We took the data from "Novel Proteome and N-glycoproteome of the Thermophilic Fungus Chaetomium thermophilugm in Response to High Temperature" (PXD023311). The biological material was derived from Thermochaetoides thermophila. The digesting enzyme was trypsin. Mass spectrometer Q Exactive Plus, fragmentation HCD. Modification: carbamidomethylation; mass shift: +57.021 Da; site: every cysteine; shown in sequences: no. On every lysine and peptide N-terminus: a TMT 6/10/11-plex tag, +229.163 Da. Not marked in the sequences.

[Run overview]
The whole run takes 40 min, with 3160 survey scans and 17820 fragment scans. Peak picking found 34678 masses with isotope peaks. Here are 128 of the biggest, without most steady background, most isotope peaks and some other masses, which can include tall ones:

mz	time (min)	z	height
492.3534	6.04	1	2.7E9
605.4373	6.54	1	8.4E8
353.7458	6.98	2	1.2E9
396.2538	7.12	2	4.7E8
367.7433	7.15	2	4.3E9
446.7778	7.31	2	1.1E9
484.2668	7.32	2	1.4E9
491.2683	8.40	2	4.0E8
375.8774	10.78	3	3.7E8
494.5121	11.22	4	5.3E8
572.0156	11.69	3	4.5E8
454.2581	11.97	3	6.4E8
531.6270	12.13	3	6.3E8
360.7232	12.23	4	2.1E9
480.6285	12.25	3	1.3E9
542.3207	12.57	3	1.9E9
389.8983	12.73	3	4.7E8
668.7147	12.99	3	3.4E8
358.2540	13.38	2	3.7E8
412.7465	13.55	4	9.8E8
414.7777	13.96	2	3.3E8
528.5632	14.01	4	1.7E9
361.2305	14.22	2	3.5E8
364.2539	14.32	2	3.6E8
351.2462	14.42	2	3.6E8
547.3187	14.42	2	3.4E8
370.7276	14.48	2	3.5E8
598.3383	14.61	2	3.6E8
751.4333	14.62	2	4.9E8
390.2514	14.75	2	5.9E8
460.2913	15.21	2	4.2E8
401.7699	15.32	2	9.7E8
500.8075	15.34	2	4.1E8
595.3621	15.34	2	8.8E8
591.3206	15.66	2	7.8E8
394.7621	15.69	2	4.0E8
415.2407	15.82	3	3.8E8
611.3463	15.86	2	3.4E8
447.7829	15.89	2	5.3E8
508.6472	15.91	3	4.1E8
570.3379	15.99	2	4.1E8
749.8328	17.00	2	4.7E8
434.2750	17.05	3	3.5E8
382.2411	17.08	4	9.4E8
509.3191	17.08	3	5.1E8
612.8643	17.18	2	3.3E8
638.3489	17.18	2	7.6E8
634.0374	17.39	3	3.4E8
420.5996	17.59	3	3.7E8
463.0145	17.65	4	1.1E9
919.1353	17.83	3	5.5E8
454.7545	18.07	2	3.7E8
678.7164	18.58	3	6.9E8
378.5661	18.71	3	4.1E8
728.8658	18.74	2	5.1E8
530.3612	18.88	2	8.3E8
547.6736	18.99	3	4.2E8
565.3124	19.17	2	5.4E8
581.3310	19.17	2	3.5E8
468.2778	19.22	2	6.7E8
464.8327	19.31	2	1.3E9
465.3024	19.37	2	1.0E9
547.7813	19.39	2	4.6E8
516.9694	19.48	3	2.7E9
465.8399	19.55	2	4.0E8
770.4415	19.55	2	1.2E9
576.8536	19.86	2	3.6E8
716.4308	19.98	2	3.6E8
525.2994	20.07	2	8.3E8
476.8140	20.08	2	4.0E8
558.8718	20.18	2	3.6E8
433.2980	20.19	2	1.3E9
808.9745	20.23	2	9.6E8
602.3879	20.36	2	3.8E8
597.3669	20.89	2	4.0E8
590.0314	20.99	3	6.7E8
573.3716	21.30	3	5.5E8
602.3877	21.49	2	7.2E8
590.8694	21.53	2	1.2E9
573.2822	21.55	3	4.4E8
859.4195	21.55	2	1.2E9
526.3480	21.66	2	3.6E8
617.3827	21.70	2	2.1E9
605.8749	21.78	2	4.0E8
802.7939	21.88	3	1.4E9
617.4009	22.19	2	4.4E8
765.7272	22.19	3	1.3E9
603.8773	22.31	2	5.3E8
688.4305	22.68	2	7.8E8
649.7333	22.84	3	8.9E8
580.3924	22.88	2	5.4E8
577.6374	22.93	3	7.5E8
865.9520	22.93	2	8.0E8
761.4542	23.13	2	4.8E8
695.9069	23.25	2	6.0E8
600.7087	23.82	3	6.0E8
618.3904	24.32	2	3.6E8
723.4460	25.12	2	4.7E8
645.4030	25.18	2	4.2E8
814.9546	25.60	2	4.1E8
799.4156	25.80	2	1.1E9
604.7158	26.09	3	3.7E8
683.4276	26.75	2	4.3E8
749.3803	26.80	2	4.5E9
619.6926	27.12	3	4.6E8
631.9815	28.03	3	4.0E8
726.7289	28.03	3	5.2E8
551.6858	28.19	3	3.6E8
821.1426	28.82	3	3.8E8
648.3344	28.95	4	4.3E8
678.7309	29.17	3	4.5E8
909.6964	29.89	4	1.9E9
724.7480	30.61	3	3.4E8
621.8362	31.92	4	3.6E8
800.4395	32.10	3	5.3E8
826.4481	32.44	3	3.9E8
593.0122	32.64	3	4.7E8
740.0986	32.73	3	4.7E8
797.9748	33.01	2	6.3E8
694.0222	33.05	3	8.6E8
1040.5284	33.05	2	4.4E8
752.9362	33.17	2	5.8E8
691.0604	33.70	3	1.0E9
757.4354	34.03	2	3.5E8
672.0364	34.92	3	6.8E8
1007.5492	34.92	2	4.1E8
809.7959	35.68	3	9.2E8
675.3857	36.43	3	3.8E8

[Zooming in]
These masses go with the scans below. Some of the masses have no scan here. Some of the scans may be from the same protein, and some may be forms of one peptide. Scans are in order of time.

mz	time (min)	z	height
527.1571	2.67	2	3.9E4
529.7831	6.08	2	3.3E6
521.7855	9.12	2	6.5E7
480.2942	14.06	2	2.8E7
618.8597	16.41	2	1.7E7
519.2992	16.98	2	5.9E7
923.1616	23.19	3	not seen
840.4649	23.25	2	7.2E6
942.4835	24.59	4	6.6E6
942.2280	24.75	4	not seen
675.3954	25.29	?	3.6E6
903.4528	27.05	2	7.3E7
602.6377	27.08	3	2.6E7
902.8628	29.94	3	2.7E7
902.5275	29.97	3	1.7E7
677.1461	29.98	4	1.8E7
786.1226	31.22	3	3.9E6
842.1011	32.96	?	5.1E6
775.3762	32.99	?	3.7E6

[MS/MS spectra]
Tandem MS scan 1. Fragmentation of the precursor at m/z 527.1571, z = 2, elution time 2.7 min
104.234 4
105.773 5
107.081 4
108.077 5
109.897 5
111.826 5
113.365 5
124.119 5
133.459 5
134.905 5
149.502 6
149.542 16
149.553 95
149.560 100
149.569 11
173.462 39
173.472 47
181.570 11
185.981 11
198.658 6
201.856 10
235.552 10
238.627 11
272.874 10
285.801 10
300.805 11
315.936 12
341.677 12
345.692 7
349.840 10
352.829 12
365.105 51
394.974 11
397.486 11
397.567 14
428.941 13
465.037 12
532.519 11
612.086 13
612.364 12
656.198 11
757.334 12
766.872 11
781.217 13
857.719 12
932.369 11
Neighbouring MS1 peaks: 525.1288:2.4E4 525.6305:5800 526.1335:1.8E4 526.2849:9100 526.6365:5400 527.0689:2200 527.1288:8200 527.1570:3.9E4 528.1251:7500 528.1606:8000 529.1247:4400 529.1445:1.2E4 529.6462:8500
Peak labels: none
Proposed peptide: no reliable match

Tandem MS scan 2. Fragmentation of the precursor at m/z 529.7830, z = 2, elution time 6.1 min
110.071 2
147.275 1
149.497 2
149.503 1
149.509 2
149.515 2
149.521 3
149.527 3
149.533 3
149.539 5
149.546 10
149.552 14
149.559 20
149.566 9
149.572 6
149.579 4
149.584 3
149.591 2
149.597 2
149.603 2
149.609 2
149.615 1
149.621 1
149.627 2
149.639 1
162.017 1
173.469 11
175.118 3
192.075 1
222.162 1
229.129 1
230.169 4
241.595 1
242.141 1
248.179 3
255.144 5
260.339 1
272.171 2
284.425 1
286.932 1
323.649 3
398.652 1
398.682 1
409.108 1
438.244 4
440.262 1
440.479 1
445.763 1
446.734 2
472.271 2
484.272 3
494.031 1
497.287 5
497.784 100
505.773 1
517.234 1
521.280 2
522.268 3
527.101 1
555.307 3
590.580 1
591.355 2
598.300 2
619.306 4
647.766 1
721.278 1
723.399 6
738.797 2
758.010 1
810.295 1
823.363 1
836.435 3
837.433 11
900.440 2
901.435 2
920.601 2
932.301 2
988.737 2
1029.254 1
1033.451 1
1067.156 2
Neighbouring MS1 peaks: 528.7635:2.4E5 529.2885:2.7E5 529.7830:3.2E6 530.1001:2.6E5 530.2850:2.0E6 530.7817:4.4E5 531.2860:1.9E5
Peak labels: y1+ at 175.118; y2+ at 272.171; y4+ at 440.262; b3+ at 472.271; b4+ at 619.306; y2-NH3+ at 255.144; b4-CH4SO+ at 555.307; b6-CH4SO+ at 723.399; precursor-CH4SO++ at 497.784; intact tag at 230.169
Proposed peptide: GQGM(+15.99)PAPR (90%)

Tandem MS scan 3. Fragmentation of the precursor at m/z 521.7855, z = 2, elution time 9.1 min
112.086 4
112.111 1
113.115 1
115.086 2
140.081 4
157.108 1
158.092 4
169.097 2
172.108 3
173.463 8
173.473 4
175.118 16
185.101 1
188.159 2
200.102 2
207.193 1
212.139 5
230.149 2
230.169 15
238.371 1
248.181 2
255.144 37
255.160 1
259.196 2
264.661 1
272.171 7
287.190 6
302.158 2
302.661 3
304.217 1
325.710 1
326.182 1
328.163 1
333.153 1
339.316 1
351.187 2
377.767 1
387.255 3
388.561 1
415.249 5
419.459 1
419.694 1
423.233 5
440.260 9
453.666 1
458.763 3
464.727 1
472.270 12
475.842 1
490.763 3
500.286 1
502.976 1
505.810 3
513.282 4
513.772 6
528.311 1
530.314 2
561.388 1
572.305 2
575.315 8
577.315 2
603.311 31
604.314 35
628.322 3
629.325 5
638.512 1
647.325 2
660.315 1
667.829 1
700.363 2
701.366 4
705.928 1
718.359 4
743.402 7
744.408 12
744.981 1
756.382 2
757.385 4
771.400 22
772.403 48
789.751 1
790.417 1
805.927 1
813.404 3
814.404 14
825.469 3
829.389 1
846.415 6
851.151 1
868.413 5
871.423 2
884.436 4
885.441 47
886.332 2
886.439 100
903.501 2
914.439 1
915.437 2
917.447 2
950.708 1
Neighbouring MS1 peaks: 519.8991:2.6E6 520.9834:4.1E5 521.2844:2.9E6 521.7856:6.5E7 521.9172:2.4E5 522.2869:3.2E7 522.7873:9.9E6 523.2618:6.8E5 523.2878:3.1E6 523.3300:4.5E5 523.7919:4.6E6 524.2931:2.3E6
Against scan 2, the neutral mass is about 16.00 Da lighter. Shared peaks include that scan's b3+, y1+, y2+ and y4+. Moved by the same mass: scan 2's b4+ to 603.311.
Peak labels: y1+ at 175.118; y2+ at 272.171; y4+ at 440.260; y6+ at 628.322; y7+ at 756.382; b1+ at 287.190; b2+ at 415.249; b3+ at 472.270; b4+ at 603.311; b5+ at 700.363; b6+ at 771.400; y1-H2O+ at 157.108; y1-NH3+ at 158.092; y2-NH3+ at 255.144; y3-NH3+ at 326.182; y4-NH3+ at 423.233; a1+ at 259.196; a2+ at 387.255; a4+ at 575.315; a6+ at 743.402; R-NH3 immonium at 112.086; intact tag at 230.169
Proposed peptide: GQGMPAPR (99%)

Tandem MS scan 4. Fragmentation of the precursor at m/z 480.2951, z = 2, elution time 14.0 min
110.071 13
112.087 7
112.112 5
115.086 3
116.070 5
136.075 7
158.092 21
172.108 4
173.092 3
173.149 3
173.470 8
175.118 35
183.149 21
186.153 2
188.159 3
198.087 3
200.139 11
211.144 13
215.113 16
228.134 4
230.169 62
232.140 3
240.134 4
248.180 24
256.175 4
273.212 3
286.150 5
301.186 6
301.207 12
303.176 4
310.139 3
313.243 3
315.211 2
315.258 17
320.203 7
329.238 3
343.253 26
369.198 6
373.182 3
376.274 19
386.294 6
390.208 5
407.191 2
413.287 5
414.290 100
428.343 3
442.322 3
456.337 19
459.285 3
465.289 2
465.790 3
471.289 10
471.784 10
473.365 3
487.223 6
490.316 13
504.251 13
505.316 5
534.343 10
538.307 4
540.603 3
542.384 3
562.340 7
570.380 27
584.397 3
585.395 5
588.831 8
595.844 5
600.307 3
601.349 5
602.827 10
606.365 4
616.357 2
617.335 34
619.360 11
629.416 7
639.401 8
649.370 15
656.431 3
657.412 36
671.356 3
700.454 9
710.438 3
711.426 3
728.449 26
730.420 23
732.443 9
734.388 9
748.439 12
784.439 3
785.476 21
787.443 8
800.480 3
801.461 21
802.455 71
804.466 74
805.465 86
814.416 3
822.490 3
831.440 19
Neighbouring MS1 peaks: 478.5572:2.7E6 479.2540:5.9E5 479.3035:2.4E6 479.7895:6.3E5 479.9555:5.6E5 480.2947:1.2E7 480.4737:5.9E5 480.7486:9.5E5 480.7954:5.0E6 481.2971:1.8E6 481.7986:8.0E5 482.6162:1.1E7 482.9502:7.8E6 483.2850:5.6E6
Peak labels: y1+ at 175.118; y2+ at 232.140; y3+ at 303.176; y4+ at 390.208; y5+ at 504.251; y6+ at 617.335; b1+ at 343.253; b2+ at 456.337; b3+ at 570.380; b4+ at 657.412; b5+ at 728.449; b6+ at 785.476; y1-NH3+ at 158.092; y2-NH3+ at 215.113; y3-NH3+ at 286.150; y4-NH3+ at 373.182; y5-NH3+ at 487.223; y6-NH3+ at 600.307; b4-H2O+ at 639.401; b5-H2O+ at 710.438; b5-NH3+ at 711.426; a1+ at 315.258; a2+ at 428.343; a3+ at 542.384; a4+ at 629.416; a5+ at 700.454; precursor-H2O++ at 471.289; precursor-NH3++ at 471.784; R-NH3 immonium at 112.087; intact tag at 230.169
Proposed peptide: LLNSAGR (99%)

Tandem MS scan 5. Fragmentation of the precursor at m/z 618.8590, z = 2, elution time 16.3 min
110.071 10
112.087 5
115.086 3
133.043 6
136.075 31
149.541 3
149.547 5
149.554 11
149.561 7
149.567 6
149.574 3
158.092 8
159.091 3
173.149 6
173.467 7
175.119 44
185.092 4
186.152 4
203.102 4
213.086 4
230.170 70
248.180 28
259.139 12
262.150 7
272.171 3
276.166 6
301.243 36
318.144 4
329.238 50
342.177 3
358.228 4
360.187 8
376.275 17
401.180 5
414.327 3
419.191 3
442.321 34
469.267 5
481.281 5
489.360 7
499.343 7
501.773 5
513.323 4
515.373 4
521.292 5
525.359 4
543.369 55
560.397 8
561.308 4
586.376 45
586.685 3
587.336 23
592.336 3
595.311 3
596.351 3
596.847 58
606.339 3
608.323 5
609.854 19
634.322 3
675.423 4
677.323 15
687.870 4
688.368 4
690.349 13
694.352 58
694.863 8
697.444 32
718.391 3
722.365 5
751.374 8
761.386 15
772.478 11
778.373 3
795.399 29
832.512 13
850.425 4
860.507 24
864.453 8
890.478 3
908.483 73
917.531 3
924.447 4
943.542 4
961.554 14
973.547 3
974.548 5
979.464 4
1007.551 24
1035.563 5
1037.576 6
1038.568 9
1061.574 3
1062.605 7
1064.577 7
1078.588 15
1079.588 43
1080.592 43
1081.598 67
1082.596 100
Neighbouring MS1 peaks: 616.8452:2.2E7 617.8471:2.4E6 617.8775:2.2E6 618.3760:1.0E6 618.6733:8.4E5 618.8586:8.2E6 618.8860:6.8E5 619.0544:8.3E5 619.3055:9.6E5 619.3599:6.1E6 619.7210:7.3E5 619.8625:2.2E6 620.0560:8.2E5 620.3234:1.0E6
Peak labels: y1+ at 175.119; y2+ at 276.166; y6+ at 694.352; y7+ at 795.399; y8+ at 908.483; b1+ at 329.238; b2+ at 442.321; b3+ at 543.369; b5+ at 697.444; b6+ at 860.507; b7+ at 961.554; b8+ at 1062.605; y1-NH3+ at 158.092; y2-NH3+ at 259.139; y3-NH3+ at 360.187; y6-NH3+ at 677.323; y7-NH3+ at 778.373; y8-H2O+ at 890.478; b3-H2O+ at 525.359; b7-H2O+ at 943.542; a1+ at 301.243; a2+ at 414.327; a3+ at 515.373; a6+ at 832.512; precursor-H2O++ at 609.854; int PGY at 318.144; int TPGY at 419.191; R-NH3 immonium at 112.087; Y immonium at 136.075; intact tag at 230.170
Proposed peptide: VLTPGYTTR (99%)

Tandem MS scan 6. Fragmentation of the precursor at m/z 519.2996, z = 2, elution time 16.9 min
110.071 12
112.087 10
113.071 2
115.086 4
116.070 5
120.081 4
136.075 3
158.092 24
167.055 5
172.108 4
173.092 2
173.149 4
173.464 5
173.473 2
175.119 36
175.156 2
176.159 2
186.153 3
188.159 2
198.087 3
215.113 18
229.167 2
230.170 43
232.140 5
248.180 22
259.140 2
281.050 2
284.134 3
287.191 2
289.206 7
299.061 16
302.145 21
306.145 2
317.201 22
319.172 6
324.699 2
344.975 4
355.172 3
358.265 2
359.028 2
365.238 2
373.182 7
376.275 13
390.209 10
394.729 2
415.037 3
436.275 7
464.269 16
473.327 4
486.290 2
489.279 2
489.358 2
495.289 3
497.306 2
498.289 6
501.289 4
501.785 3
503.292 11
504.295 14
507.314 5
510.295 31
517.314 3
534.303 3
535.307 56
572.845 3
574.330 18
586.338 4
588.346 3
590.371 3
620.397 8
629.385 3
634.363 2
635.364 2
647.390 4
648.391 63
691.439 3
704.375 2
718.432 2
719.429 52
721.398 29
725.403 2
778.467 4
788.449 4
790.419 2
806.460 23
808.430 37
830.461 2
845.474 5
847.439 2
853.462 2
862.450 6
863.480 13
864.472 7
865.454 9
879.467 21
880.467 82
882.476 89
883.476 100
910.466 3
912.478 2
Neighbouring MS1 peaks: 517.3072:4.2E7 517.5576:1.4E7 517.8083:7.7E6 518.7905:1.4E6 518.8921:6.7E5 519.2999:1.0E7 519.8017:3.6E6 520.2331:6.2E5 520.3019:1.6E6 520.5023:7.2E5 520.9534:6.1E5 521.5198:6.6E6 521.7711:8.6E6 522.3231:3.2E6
Peak labels: y1+ at 175.119; y2+ at 232.140; y3+ at 319.172; y4+ at 390.209; y5+ at 503.292; y6+ at 574.330; y7+ at 721.398; b1+ at 317.201; b2+ at 464.269; b3+ at 535.307; b4+ at 648.391; b5+ at 719.429; b6+ at 806.460; b7+ at 863.480; y1-NH3+ at 158.092; y2-NH3+ at 215.113; y3-NH3+ at 302.145; y4-NH3+ at 373.182; y7-NH3+ at 704.375; b6-H2O+ at 788.449; b7-H2O+ at 845.474; a1+ at 289.206; a2+ at 436.275; a3+ at 507.314; a4+ at 620.397; a6+ at 778.467; precursor-H2O++ at 510.295; R-NH3 immonium at 112.087; F immonium at 120.081; intact tag at 230.170
Proposed peptide: SFALASGR (99%)

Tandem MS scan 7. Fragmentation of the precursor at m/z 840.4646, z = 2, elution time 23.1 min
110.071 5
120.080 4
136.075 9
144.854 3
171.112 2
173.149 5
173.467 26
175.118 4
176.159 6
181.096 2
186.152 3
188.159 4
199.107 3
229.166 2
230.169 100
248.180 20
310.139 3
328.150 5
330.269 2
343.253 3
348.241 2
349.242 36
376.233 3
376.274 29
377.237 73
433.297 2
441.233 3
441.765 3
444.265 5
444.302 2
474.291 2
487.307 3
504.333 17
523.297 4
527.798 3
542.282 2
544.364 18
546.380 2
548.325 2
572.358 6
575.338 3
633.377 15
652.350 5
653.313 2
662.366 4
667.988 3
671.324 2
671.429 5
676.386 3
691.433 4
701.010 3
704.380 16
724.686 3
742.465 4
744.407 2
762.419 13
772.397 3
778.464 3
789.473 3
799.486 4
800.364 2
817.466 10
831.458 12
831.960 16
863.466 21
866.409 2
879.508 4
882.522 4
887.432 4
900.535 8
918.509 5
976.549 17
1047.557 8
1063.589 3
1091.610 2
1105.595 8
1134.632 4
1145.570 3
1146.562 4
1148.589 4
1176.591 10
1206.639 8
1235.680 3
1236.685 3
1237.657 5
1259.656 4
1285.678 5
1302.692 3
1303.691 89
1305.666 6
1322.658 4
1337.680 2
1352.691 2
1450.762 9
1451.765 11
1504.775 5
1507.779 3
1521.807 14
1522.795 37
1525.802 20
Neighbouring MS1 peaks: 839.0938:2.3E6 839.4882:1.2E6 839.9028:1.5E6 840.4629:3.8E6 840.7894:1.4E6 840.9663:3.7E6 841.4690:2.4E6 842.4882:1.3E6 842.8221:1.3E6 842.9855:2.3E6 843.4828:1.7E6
Peak labels: y1+ at 376.274; y2+ at 504.333; y3+ at 633.377; y4+ at 762.419; y5+ at 863.466; y6+ at 976.549; y7+ at 1105.595; y8+ at 1206.639; y9+ at 1303.691; y9++ at 652.350; b1+ at 377.237; b2+ at 474.291; b3+ at 575.338; b4+ at 704.380; b5+ at 817.466; b6+ at 918.509; b7+ at 1047.557; b8+ at 1176.591; y2-NH3+ at 487.307; y4-H2O+ at 744.407; y9-H2O+ at 1285.678; a1+ at 349.242; a4+ at 676.386; a5+ at 789.473; precursor-H2O++ at 831.458; precursor-NH3++ at 831.960; int PT-CO at 171.112; int PT-H2O at 181.096; int PT at 199.107; int PTE-H2O at 310.139; int PTE at 328.150; int PTEL at 441.233; int PTELT at 542.282; int PTELTE at 671.324; F immonium at 120.080; intact tag at 230.169
Proposed peptide: FPTELTEEQK (99%)

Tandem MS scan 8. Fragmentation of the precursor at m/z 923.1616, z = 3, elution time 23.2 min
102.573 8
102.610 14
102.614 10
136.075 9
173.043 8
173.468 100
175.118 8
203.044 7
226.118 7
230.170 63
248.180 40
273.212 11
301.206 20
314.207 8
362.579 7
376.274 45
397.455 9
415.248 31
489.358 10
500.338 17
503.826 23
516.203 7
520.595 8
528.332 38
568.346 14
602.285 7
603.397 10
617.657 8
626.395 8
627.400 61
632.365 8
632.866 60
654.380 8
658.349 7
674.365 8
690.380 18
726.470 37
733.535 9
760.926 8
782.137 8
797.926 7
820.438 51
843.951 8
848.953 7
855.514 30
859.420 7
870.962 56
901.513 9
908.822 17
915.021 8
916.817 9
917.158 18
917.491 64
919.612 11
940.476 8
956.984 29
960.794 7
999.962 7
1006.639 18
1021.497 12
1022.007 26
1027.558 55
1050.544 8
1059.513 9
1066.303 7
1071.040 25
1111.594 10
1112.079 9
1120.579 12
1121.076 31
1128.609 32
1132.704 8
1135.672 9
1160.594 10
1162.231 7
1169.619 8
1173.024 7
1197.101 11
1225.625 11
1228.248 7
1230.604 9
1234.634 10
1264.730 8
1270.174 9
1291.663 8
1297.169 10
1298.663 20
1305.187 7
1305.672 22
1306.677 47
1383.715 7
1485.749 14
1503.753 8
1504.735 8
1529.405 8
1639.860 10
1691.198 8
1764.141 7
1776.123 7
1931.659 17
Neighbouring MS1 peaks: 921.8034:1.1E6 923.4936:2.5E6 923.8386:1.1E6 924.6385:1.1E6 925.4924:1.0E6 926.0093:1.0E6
Peak labels: y1+ at 376.274; y2+ at 733.535; y3+ at 919.612; y4+ at 1006.639; y4++ at 503.826; y5+ at 1135.672; y5++ at 568.346; y6+ at 1264.730; y6++ at 632.866; y7++ at 690.380; y9+ at 1639.860; y9++ at 820.438; y10++ at 870.962; y12++ at 956.984; y13++ at 1021.497; y14++ at 1071.040; y15++ at 1120.579; b1+ at 301.206; b2+ at 415.248; b3+ at 528.332; b4+ at 627.400; b5+ at 726.470; b6+ at 855.514; b8+ at 1027.558; b9+ at 1128.609; b12+ at 1503.753; y17-NH3++ at 1225.625; b12-H2O+ at 1485.749; a1+ at 273.212; a3+ at 500.338; precursor-H2O+++ at 917.158; precursor-NH3+++ at 917.491; Y immonium at 136.075; intact tag at 230.170; y13++ isotope at 1022.007; y15++ isotope at 1121.076
Proposed peptide: ANIVVEGDTPYDEESWKK (99%)

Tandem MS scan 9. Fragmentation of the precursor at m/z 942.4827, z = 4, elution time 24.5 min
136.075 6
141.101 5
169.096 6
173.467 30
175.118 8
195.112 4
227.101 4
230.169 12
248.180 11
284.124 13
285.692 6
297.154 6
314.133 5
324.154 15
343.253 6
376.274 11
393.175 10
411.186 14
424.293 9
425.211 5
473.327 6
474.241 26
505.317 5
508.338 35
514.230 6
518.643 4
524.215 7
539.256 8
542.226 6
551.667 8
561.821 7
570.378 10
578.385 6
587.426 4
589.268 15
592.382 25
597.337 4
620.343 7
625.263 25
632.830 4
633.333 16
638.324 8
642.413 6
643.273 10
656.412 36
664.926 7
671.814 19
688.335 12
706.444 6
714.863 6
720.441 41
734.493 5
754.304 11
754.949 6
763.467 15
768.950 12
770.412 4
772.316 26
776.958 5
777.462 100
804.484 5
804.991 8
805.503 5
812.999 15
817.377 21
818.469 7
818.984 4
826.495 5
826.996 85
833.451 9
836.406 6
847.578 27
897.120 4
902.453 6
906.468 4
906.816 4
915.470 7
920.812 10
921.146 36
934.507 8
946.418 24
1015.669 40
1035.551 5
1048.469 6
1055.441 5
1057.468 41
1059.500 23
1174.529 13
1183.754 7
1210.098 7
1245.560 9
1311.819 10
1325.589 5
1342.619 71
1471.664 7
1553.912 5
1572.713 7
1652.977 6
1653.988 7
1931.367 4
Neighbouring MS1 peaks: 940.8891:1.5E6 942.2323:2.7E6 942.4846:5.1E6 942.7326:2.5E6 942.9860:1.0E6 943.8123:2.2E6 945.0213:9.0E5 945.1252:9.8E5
Peak labels: y1+ at 175.118; y4+ at 474.241; y5+ at 589.268; y6+ at 688.335; y7+ at 817.377; y8+ at 946.418; y9+ at 1059.500; y10+ at 1174.529; y11+ at 1245.560; y12+ at 1342.619; y12++ at 671.814; y13+ at 1471.664; y14+ at 1572.713; y19++ at 1057.468; b1+ at 587.426; b2+ at 734.493; b3+ at 847.578; b3++ at 424.293; b5+ at 1015.669; b5++ at 508.338; b7+ at 1183.754; b7++ at 592.382; b8+ at 1311.819; b8++ at 656.412; b9++ at 720.441; b10+ at 1553.912; b10++ at 777.462; b11+ at 1652.977; b11++ at 826.996; y12-NH3+ at 1325.589; y19-H2O++ at 1048.469; b10-NH3++ at 768.950; int PA-CO at 141.101; int PA at 169.096; int PP at 195.112; int PE at 227.101; int PAD at 284.124; int PAQ at 297.154; int PES at 314.133; int PPE at 324.154; int PPES at 411.186; int PAQQ at 425.211; int PAQQN at 539.256; int PPESM at 542.226; int PAQQNV at 638.324; int PPESMT at 643.273; intact tag at 230.169; b11+ isotope at 1653.988
Proposed peptide: KFLPAPAQQNVPPESMTEPADLEEVDNANR as its M+1 isotope (99%)

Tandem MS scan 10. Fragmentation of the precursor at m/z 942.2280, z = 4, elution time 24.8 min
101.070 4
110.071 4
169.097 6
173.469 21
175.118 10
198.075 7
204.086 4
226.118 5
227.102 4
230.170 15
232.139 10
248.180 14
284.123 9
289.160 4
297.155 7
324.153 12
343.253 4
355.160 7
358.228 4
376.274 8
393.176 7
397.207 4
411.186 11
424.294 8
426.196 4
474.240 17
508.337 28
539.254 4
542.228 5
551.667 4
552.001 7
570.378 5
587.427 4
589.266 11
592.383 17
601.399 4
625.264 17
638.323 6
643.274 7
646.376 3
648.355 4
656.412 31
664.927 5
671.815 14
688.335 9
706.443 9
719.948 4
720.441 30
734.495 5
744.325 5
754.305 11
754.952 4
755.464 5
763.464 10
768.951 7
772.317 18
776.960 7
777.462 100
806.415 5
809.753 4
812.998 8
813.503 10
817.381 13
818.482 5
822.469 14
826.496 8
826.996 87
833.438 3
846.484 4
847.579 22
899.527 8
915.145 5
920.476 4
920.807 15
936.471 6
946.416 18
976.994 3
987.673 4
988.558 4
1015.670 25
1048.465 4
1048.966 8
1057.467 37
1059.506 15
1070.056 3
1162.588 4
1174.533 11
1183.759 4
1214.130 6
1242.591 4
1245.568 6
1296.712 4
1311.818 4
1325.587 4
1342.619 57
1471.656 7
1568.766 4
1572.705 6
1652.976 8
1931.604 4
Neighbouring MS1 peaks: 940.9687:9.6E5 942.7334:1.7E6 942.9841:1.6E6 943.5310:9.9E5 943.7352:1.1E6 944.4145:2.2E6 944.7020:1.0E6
Peak labels: y1+ at 175.118; y2+ at 289.160; y4+ at 474.240; y5+ at 589.266; y6+ at 688.335; y7+ at 817.381; y8+ at 946.416; y9+ at 1059.506; y10+ at 1174.533; y11+ at 1245.568; y12+ at 1342.619; y12++ at 671.815; y13+ at 1471.656; y14+ at 1572.705; y19++ at 1057.467; b1+ at 587.427; b2+ at 734.495; b3+ at 847.579; b3++ at 424.294; b5+ at 1015.670; b5++ at 508.337; b7+ at 1183.759; b7++ at 592.383; b8+ at 1311.818; b8++ at 656.412; b9++ at 720.441; b10++ at 777.462; b11+ at 1652.976; b11++ at 826.996; y12-NH3+ at 1325.587; y19-H2O++ at 1048.465; y19-NH3++ at 1048.966; b10-NH3++ at 768.951; b11-NH3++ at 818.482; a5+ at 987.673; int PA at 169.097; int PE at 227.102; int PAD at 284.123; int PAQ at 297.155; int PPE at 324.153; int PADL at 397.207; int PPES at 411.186; int PAQQN at 539.254; int PPESM at 542.228; int PAQQNV at 638.323; int PPESMT at 643.274; Q immonium at 101.070; intact tag at 230.170
Proposed peptide: KFLPAPAQQNVPPESMTEPADLEEVDNANR (99%)

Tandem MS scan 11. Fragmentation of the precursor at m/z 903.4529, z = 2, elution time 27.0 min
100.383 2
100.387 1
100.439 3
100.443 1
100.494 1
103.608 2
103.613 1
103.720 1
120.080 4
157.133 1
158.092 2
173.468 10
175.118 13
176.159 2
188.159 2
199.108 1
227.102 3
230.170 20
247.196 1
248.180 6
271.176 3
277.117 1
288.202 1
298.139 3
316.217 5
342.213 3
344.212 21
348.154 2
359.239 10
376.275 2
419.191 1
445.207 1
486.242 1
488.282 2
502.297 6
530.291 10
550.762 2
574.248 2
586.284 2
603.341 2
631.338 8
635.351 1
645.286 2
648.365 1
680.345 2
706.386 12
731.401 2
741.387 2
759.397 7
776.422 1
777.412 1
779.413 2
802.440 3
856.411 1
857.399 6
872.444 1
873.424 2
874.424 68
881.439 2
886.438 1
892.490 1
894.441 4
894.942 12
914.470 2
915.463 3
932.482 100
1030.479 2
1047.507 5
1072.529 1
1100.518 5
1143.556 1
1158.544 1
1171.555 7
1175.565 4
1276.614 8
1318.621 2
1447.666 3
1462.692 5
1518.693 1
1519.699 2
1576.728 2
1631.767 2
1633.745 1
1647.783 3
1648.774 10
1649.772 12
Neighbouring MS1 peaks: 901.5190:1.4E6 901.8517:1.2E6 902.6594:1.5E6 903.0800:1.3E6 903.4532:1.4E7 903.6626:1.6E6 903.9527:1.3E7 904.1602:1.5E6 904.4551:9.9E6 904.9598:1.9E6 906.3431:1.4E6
Peak labels: y1+ at 175.118; y2+ at 288.202; y3+ at 359.239; y4+ at 488.282; y5+ at 635.351; y6+ at 706.386; y8+ at 932.482; y9+ at 1047.507; y10+ at 1175.565; y11+ at 1276.614; y12+ at 1462.692; b1+ at 344.212; b2+ at 530.291; b3+ at 631.338; b4+ at 759.397; b5+ at 874.424; b7+ at 1100.518; b8+ at 1171.555; b9+ at 1318.621; b10+ at 1447.666; b11+ at 1518.693; y1-NH3+ at 158.092; y2-NH3+ at 271.176; y3-NH3+ at 342.213; y8-H2O+ at 914.470; y8-NH3+ at 915.463; y9-NH3+ at 1030.479; y10-NH3+ at 1158.544; b4-H2O+ at 741.387; b5-H2O+ at 856.411; b5-NH3+ at 857.399; a1+ at 316.217; a2+ at 502.297; a3+ at 603.341; a4+ at 731.401; a7+ at 1072.529; a8+ at 1143.556; precursor-H2O++ at 894.441; precursor-NH3++ at 894.942; int PE-CO at 199.108; int PE at 227.102; int FE at 277.117; int PEA at 298.139; int EAF at 348.154; int AFEA at 419.191; int PEAF at 445.207; int PEAFE at 574.248; int PEAFEA at 645.286; F immonium at 120.080; intact tag at 230.170; b11+ isotope at 1519.699
Proposed peptide: NWTQDPEAFEALR (99%)

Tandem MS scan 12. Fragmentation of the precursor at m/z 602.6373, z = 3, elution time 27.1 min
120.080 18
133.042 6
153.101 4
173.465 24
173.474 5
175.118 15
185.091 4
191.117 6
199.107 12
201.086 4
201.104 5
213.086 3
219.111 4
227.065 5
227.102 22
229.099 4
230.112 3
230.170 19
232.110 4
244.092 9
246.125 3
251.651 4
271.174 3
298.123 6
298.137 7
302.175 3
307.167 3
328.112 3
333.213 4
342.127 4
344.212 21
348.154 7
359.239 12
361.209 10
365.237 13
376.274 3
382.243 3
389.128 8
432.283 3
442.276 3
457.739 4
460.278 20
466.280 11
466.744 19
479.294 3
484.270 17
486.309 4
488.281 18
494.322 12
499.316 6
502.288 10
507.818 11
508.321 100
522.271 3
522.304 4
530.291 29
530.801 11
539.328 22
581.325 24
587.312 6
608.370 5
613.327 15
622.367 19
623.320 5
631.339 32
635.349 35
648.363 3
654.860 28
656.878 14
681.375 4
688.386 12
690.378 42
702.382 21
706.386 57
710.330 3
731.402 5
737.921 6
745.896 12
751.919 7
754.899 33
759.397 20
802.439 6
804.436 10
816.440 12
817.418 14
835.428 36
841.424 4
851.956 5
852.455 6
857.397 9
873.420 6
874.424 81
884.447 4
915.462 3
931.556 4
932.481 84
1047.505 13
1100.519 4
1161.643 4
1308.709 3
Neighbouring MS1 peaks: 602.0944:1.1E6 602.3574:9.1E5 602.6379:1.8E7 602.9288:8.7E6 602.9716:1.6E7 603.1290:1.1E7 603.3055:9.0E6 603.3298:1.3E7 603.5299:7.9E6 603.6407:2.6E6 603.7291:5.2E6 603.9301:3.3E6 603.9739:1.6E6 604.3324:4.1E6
Same neutral mass as scan 11, in a different charge state and at about the same time. Recurring here: that scan's b7+, y1+, y3+, y4+, y5+, y6+, y8+ and y9+.
Peak labels: y1+ at 175.118; y3+ at 359.239; y4+ at 488.281; y5+ at 635.349; y6+ at 706.386; y7+ at 835.428; y8+ at 932.481; y8++ at 466.744; y9+ at 1047.505; b1+ at 344.212; b2+ at 530.291; b3+ at 631.339; b4+ at 759.397; b5+ at 874.424; b7+ at 1100.519; y2-NH3+ at 271.174; y7-H2O+ at 817.418; y8-NH3+ at 915.462; y8-H2O++ at 457.739; b3-H2O+ at 613.327; b5-NH3+ at 857.397; a4+ at 731.402; int DP-CO at 185.091; int AF-CO at 191.117; int PE-CO at 199.107; int EA at 201.086; int DP at 213.086; int AF at 219.111; int PE at 227.102; int TQ at 230.112; int QD at 244.092; int PEA at 298.137; int DPE at 342.127; int EAF at 348.154; F immonium at 120.080; intact tag at 230.170
Proposed peptide: NWTQDPEAFEALR (99%)

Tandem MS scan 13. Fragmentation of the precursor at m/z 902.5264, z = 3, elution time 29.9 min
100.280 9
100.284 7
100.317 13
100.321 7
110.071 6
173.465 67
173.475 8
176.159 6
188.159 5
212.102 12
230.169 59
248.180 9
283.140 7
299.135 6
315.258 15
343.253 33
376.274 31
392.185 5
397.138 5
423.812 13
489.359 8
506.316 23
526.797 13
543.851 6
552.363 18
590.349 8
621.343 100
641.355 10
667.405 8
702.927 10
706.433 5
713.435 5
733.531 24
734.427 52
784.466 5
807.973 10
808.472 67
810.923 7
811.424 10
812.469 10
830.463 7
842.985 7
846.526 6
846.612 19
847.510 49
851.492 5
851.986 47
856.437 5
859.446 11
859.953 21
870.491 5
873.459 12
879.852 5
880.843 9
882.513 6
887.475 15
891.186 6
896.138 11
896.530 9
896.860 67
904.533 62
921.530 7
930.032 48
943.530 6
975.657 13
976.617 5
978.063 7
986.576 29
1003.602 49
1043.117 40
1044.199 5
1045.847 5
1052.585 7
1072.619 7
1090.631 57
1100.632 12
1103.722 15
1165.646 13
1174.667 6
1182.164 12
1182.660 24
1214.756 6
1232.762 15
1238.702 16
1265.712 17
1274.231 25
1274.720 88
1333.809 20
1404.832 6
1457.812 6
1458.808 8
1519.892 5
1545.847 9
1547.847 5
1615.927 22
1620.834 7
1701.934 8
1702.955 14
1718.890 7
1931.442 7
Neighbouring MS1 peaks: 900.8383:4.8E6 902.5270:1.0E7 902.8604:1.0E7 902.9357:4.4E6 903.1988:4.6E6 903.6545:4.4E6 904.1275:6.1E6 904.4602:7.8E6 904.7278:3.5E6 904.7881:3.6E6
Peak labels: y1+ at 376.274; y2+ at 733.531; y3+ at 846.612; y3++ at 423.812; y4+ at 975.657; y5+ at 1103.722; y5++ at 552.363; y6+ at 1232.762; y7+ at 1333.809; y7++ at 667.405; y8+ at 1404.832; y8++ at 702.927; y10+ at 1615.927; y10++ at 808.472; y11+ at 1702.955; y11++ at 851.986; y13++ at 930.032; y14++ at 986.576; y15++ at 1043.117; y16++ at 1100.632; y17++ at 1182.164; b1+ at 343.253; b2+ at 506.316; b3+ at 621.343; b4+ at 734.427; b5+ at 847.510; b6+ at 904.533; b7+ at 1003.602; b8+ at 1090.631; b17++ at 1165.646; y5-NH3++ at 543.851; y6-H2O+ at 1214.756; y11-H2O++ at 842.985; y13-NH3++ at 921.530; y14-NH3++ at 978.063; b8-H2O+ at 1072.619; a1+ at 315.258; a4+ at 706.433; precursor-H2O+++ at 896.530; int PN at 212.102; int PNA at 283.140; int SPN at 299.135; intact tag at 230.169; y17++ isotope at 1182.660
Proposed peptide: LYDILGVSPNATEQELKK (99%)

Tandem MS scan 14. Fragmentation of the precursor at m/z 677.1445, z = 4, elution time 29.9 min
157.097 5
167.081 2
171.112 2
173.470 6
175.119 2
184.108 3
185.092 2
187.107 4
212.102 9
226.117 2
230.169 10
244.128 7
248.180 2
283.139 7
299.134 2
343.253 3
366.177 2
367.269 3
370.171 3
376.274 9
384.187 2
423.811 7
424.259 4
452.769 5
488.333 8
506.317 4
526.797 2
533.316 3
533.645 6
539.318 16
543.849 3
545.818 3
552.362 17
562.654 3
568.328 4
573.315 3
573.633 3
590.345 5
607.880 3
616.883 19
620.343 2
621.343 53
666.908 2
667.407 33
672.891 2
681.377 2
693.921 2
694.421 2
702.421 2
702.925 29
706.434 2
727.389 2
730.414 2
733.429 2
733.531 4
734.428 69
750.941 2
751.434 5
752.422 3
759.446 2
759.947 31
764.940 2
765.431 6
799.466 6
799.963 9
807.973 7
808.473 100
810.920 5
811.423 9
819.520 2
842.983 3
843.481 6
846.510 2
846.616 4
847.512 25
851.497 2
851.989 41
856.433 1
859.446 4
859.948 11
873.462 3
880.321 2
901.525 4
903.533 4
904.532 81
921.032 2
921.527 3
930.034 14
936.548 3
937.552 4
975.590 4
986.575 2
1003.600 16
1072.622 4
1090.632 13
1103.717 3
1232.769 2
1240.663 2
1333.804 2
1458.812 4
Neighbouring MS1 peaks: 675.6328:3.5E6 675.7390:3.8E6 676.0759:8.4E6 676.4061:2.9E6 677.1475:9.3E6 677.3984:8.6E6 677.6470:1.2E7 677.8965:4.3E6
The same neutral mass as scan 13, at another charge and at about the same time. The peaks in common include that scan's y6+, y7+, y7++, y8++, y10++, y11++, y13++ and y14++.
Peak labels: y1+ at 376.274; y2+ at 733.531; y2++ at 367.269; y3+ at 846.616; y3++ at 423.811; y4++ at 488.333; y5+ at 1103.717; y5++ at 552.362; y6+ at 1232.769; y6++ at 616.883; y7+ at 1333.804; y7++ at 667.407; y8++ at 702.925; y9++ at 759.947; y10++ at 808.473; y10+++ at 539.318; y11++ at 851.989; y11+++ at 568.328; y12++ at 901.525; y13++ at 930.034; y14++ at 986.575; b1+ at 343.253; b2+ at 506.317; b3+ at 621.343; b4+ at 734.428; b5+ at 847.512; b6+ at 904.532; b7+ at 1003.600; b8+ at 1090.632; y5-NH3++ at 543.849; y6-H2O++ at 607.880; y8-H2O++ at 693.921; y9-H2O++ at 750.941; y9-NH3++ at 751.434; y10-H2O++ at 799.466; y10-NH3++ at 799.963; y11-H2O++ at 842.983; y11-NH3++ at 843.481; y13-H2O++ at 921.032; y13-NH3++ at 921.527; b8-H2O+ at 1072.622; a4+ at 706.434; a5+ at 819.520; precursor-NH3++++ at 672.891; int GV at 157.097; int SP-H2O at 167.081; int LG at 171.112; int PN-CO at 184.108; int SP at 185.092; int VS at 187.107; int PN at 212.102; int GVS-H2O at 226.117; int GVS at 244.128; int PNA at 283.139; int SPN at 299.134; int SPNA at 370.171; int PNAT at 384.187; intact tag at 230.169; y8-H2O++ isotope at 694.421
Proposed peptide: LYDILGVSPNATEQELKK (99%)

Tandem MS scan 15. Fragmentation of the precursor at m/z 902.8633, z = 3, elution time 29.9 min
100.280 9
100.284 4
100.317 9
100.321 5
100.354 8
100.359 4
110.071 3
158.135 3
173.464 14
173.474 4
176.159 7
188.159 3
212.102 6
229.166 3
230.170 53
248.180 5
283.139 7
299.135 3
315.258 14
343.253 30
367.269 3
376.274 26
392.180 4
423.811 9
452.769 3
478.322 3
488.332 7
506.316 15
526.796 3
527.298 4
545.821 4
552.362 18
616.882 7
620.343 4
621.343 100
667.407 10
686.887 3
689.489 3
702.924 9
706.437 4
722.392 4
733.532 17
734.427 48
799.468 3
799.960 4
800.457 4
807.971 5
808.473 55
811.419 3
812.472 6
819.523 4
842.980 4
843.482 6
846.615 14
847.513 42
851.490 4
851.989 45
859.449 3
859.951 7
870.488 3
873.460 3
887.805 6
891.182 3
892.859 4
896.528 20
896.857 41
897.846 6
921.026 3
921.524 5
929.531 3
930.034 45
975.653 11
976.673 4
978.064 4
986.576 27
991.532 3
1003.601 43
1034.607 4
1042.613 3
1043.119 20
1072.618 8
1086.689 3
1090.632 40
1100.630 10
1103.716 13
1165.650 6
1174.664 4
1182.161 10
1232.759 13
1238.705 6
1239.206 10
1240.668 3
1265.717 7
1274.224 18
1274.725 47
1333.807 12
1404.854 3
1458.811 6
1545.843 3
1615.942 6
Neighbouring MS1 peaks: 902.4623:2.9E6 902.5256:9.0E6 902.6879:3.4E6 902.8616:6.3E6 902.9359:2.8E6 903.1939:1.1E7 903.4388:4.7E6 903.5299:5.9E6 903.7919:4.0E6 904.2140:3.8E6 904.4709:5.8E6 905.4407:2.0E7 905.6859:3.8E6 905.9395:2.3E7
Peak labels: y1+ at 376.274; y2+ at 733.532; y2++ at 367.269; y3+ at 846.615; y3++ at 423.811; y4+ at 975.653; y4++ at 488.332; y5+ at 1103.716; y5++ at 552.362; y6+ at 1232.759; y6++ at 616.882; y7+ at 1333.807; y7++ at 667.407; y8+ at 1404.854; y8++ at 702.924; y10+ at 1615.942; y10++ at 808.473; y11++ at 851.989; y13++ at 930.034; y14++ at 986.576; y15++ at 1043.119; y16++ at 1100.630; y17++ at 1182.161; b1+ at 343.253; b2+ at 506.316; b3+ at 621.343; b4+ at 734.427; b5+ at 847.513; b7+ at 1003.601; b8+ at 1090.632; b17++ at 1165.650; y5-NH3+ at 1086.689; y10-H2O++ at 799.468; y10-NH3++ at 799.960; y11-H2O++ at 842.980; y11-NH3++ at 843.482; y13-H2O++ at 921.026; y13-NH3++ at 921.524; y14-NH3++ at 978.064; y15-NH3++ at 1034.607; b8-H2O+ at 1072.618; a1+ at 315.258; a2+ at 478.322; a4+ at 706.437; precursor-H2O+++ at 896.528; precursor-NH3+++ at 896.857; int PN at 212.102; int PNA at 283.139; int SPN at 299.135; int YDI at 392.180; intact tag at 230.170; y10-NH3++ isotope at 800.457
Proposed peptide: LYDILGVSPNATEQELKK as its M+1 isotope (99%)

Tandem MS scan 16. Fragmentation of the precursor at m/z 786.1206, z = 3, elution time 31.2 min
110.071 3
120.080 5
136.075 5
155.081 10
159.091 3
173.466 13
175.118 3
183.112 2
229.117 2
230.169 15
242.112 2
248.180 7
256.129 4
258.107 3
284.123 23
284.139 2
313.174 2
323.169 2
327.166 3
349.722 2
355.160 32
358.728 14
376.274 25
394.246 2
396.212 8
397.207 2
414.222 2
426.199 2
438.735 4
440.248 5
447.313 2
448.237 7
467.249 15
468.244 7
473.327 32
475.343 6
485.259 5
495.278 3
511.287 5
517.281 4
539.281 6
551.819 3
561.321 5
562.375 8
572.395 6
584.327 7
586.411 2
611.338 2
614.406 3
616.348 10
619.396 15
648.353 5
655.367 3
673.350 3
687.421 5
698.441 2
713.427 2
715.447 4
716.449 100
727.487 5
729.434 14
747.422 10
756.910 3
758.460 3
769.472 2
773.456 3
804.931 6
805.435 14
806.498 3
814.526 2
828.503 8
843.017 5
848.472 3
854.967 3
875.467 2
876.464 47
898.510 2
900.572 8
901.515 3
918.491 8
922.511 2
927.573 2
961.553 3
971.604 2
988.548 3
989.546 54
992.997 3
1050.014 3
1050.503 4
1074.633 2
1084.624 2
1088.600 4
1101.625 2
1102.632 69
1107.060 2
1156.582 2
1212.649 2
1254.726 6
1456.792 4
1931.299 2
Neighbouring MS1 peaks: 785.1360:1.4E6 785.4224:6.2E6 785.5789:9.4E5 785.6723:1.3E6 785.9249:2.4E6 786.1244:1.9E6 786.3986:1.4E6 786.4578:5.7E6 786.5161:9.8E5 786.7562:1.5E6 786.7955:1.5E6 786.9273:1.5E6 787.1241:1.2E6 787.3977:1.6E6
Peak labels: y1+ at 376.274; y2+ at 475.343; y3+ at 562.375; y4+ at 619.396; y5+ at 716.449; y5++ at 358.728; y6++ at 394.246; y7+ at 900.572; y8+ at 971.604; y11+ at 1254.726; b1+ at 448.237; b2+ at 561.321; b3+ at 648.353; b4+ at 747.422; b5+ at 876.464; b6+ at 989.546; b7+ at 1102.632; b11+ at 1456.792; y5-H2O+ at 698.441; y5-H2O++ at 349.722; y6-H2O+ at 769.472; b7-H2O+ at 1084.624; a5+ at 848.472; a6+ at 961.553; a7+ at 1074.633; int PG at 155.081; int VE at 229.117; int PGS at 242.112; int GEA at 258.107; int PGE at 284.123; int PGEA at 355.160; int LPGE at 397.207; int PGEAI at 468.244; int PGEAIA at 539.281; W immonium at 159.091; intact tag at 230.169
Proposed peptide: W(+31.99)LSVEILPGEAIAPGSVK (90%)

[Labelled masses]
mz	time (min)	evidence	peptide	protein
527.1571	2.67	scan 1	not assigned	-
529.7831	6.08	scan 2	GQGM(+15.99)PAPR	Mitochondrial protein import protein mas5-like protein (G0SGQ5)
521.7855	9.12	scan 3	GQGMPAPR	Mitochondrial protein import protein mas5-like protein (G0SGQ5)
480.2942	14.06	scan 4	LLNSAGR	Ser/thr protein phosphatase family-like protein (G0RZY9)
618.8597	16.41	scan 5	VLTPGYTTR	Ser/thr protein phosphatase family-like protein (G0RZY9)
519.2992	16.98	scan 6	SFALASGR	Ser/thr protein phosphatase family-like protein (G0RZY9)
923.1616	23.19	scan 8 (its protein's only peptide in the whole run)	ANIVVEGDTPYDEESWKK	Putative molybdenum ion binding protein (G0S5H8) (rests on one peptide)
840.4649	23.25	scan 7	FPTELTEEQK	J domain-containing protein (G0SGB3)
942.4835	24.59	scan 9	KFLPAPAQQNVPPESMTEPADLEEVDNANR as its M+1 isotope	Mitochondrial protein import protein mas5-like protein (G0SGQ5)
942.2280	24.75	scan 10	KFLPAPAQQNVPPESMTEPADLEEVDNANR	Mitochondrial protein import protein mas5-like protein (G0SGQ5)
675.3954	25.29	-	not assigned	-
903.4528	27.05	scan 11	NWTQDPEAFEALR	Mitochondrial protein import protein mas5-like protein (G0SGQ5)
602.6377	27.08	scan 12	NWTQDPEAFEALR	Mitochondrial protein import protein mas5-like protein (G0SGQ5)
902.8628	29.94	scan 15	LYDILGVSPNATEQELKK as its M+1 isotope	Mitochondrial protein import protein mas5-like protein (G0SGQ5)
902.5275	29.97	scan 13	LYDILGVSPNATEQELKK	Mitochondrial protein import protein mas5-like protein (G0SGQ5)
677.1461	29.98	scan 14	LYDILGVSPNATEQELKK	Mitochondrial protein import protein mas5-like protein (G0SGQ5)
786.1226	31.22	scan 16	W(+31.99)LSVEILPGEAIAPGSVK	Mitochondrial protein import protein mas5-like protein (G0SGQ5)
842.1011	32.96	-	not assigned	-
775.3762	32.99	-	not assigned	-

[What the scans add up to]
- Scans 2, 3, 9, 10, 11, 12, 13, 14, 15 and 16: 5 peptides of Mitochondrial protein import protein mas5-like protein (CTHT_0067190, G0SGQ5, Chaetomium thermophilum). These scans cover residues 7-24, 300-317, 321-328 and 347-389 of its 415 residues.
- Scans 4, 5 and 6: 3 peptides of Ser/thr protein phosphatase family-like protein (CTHT_0008110, G0RZY9, Chaetomium thermophilum). These scans cover residues 279-286, 461-467 and 514-522 of its 622 residues.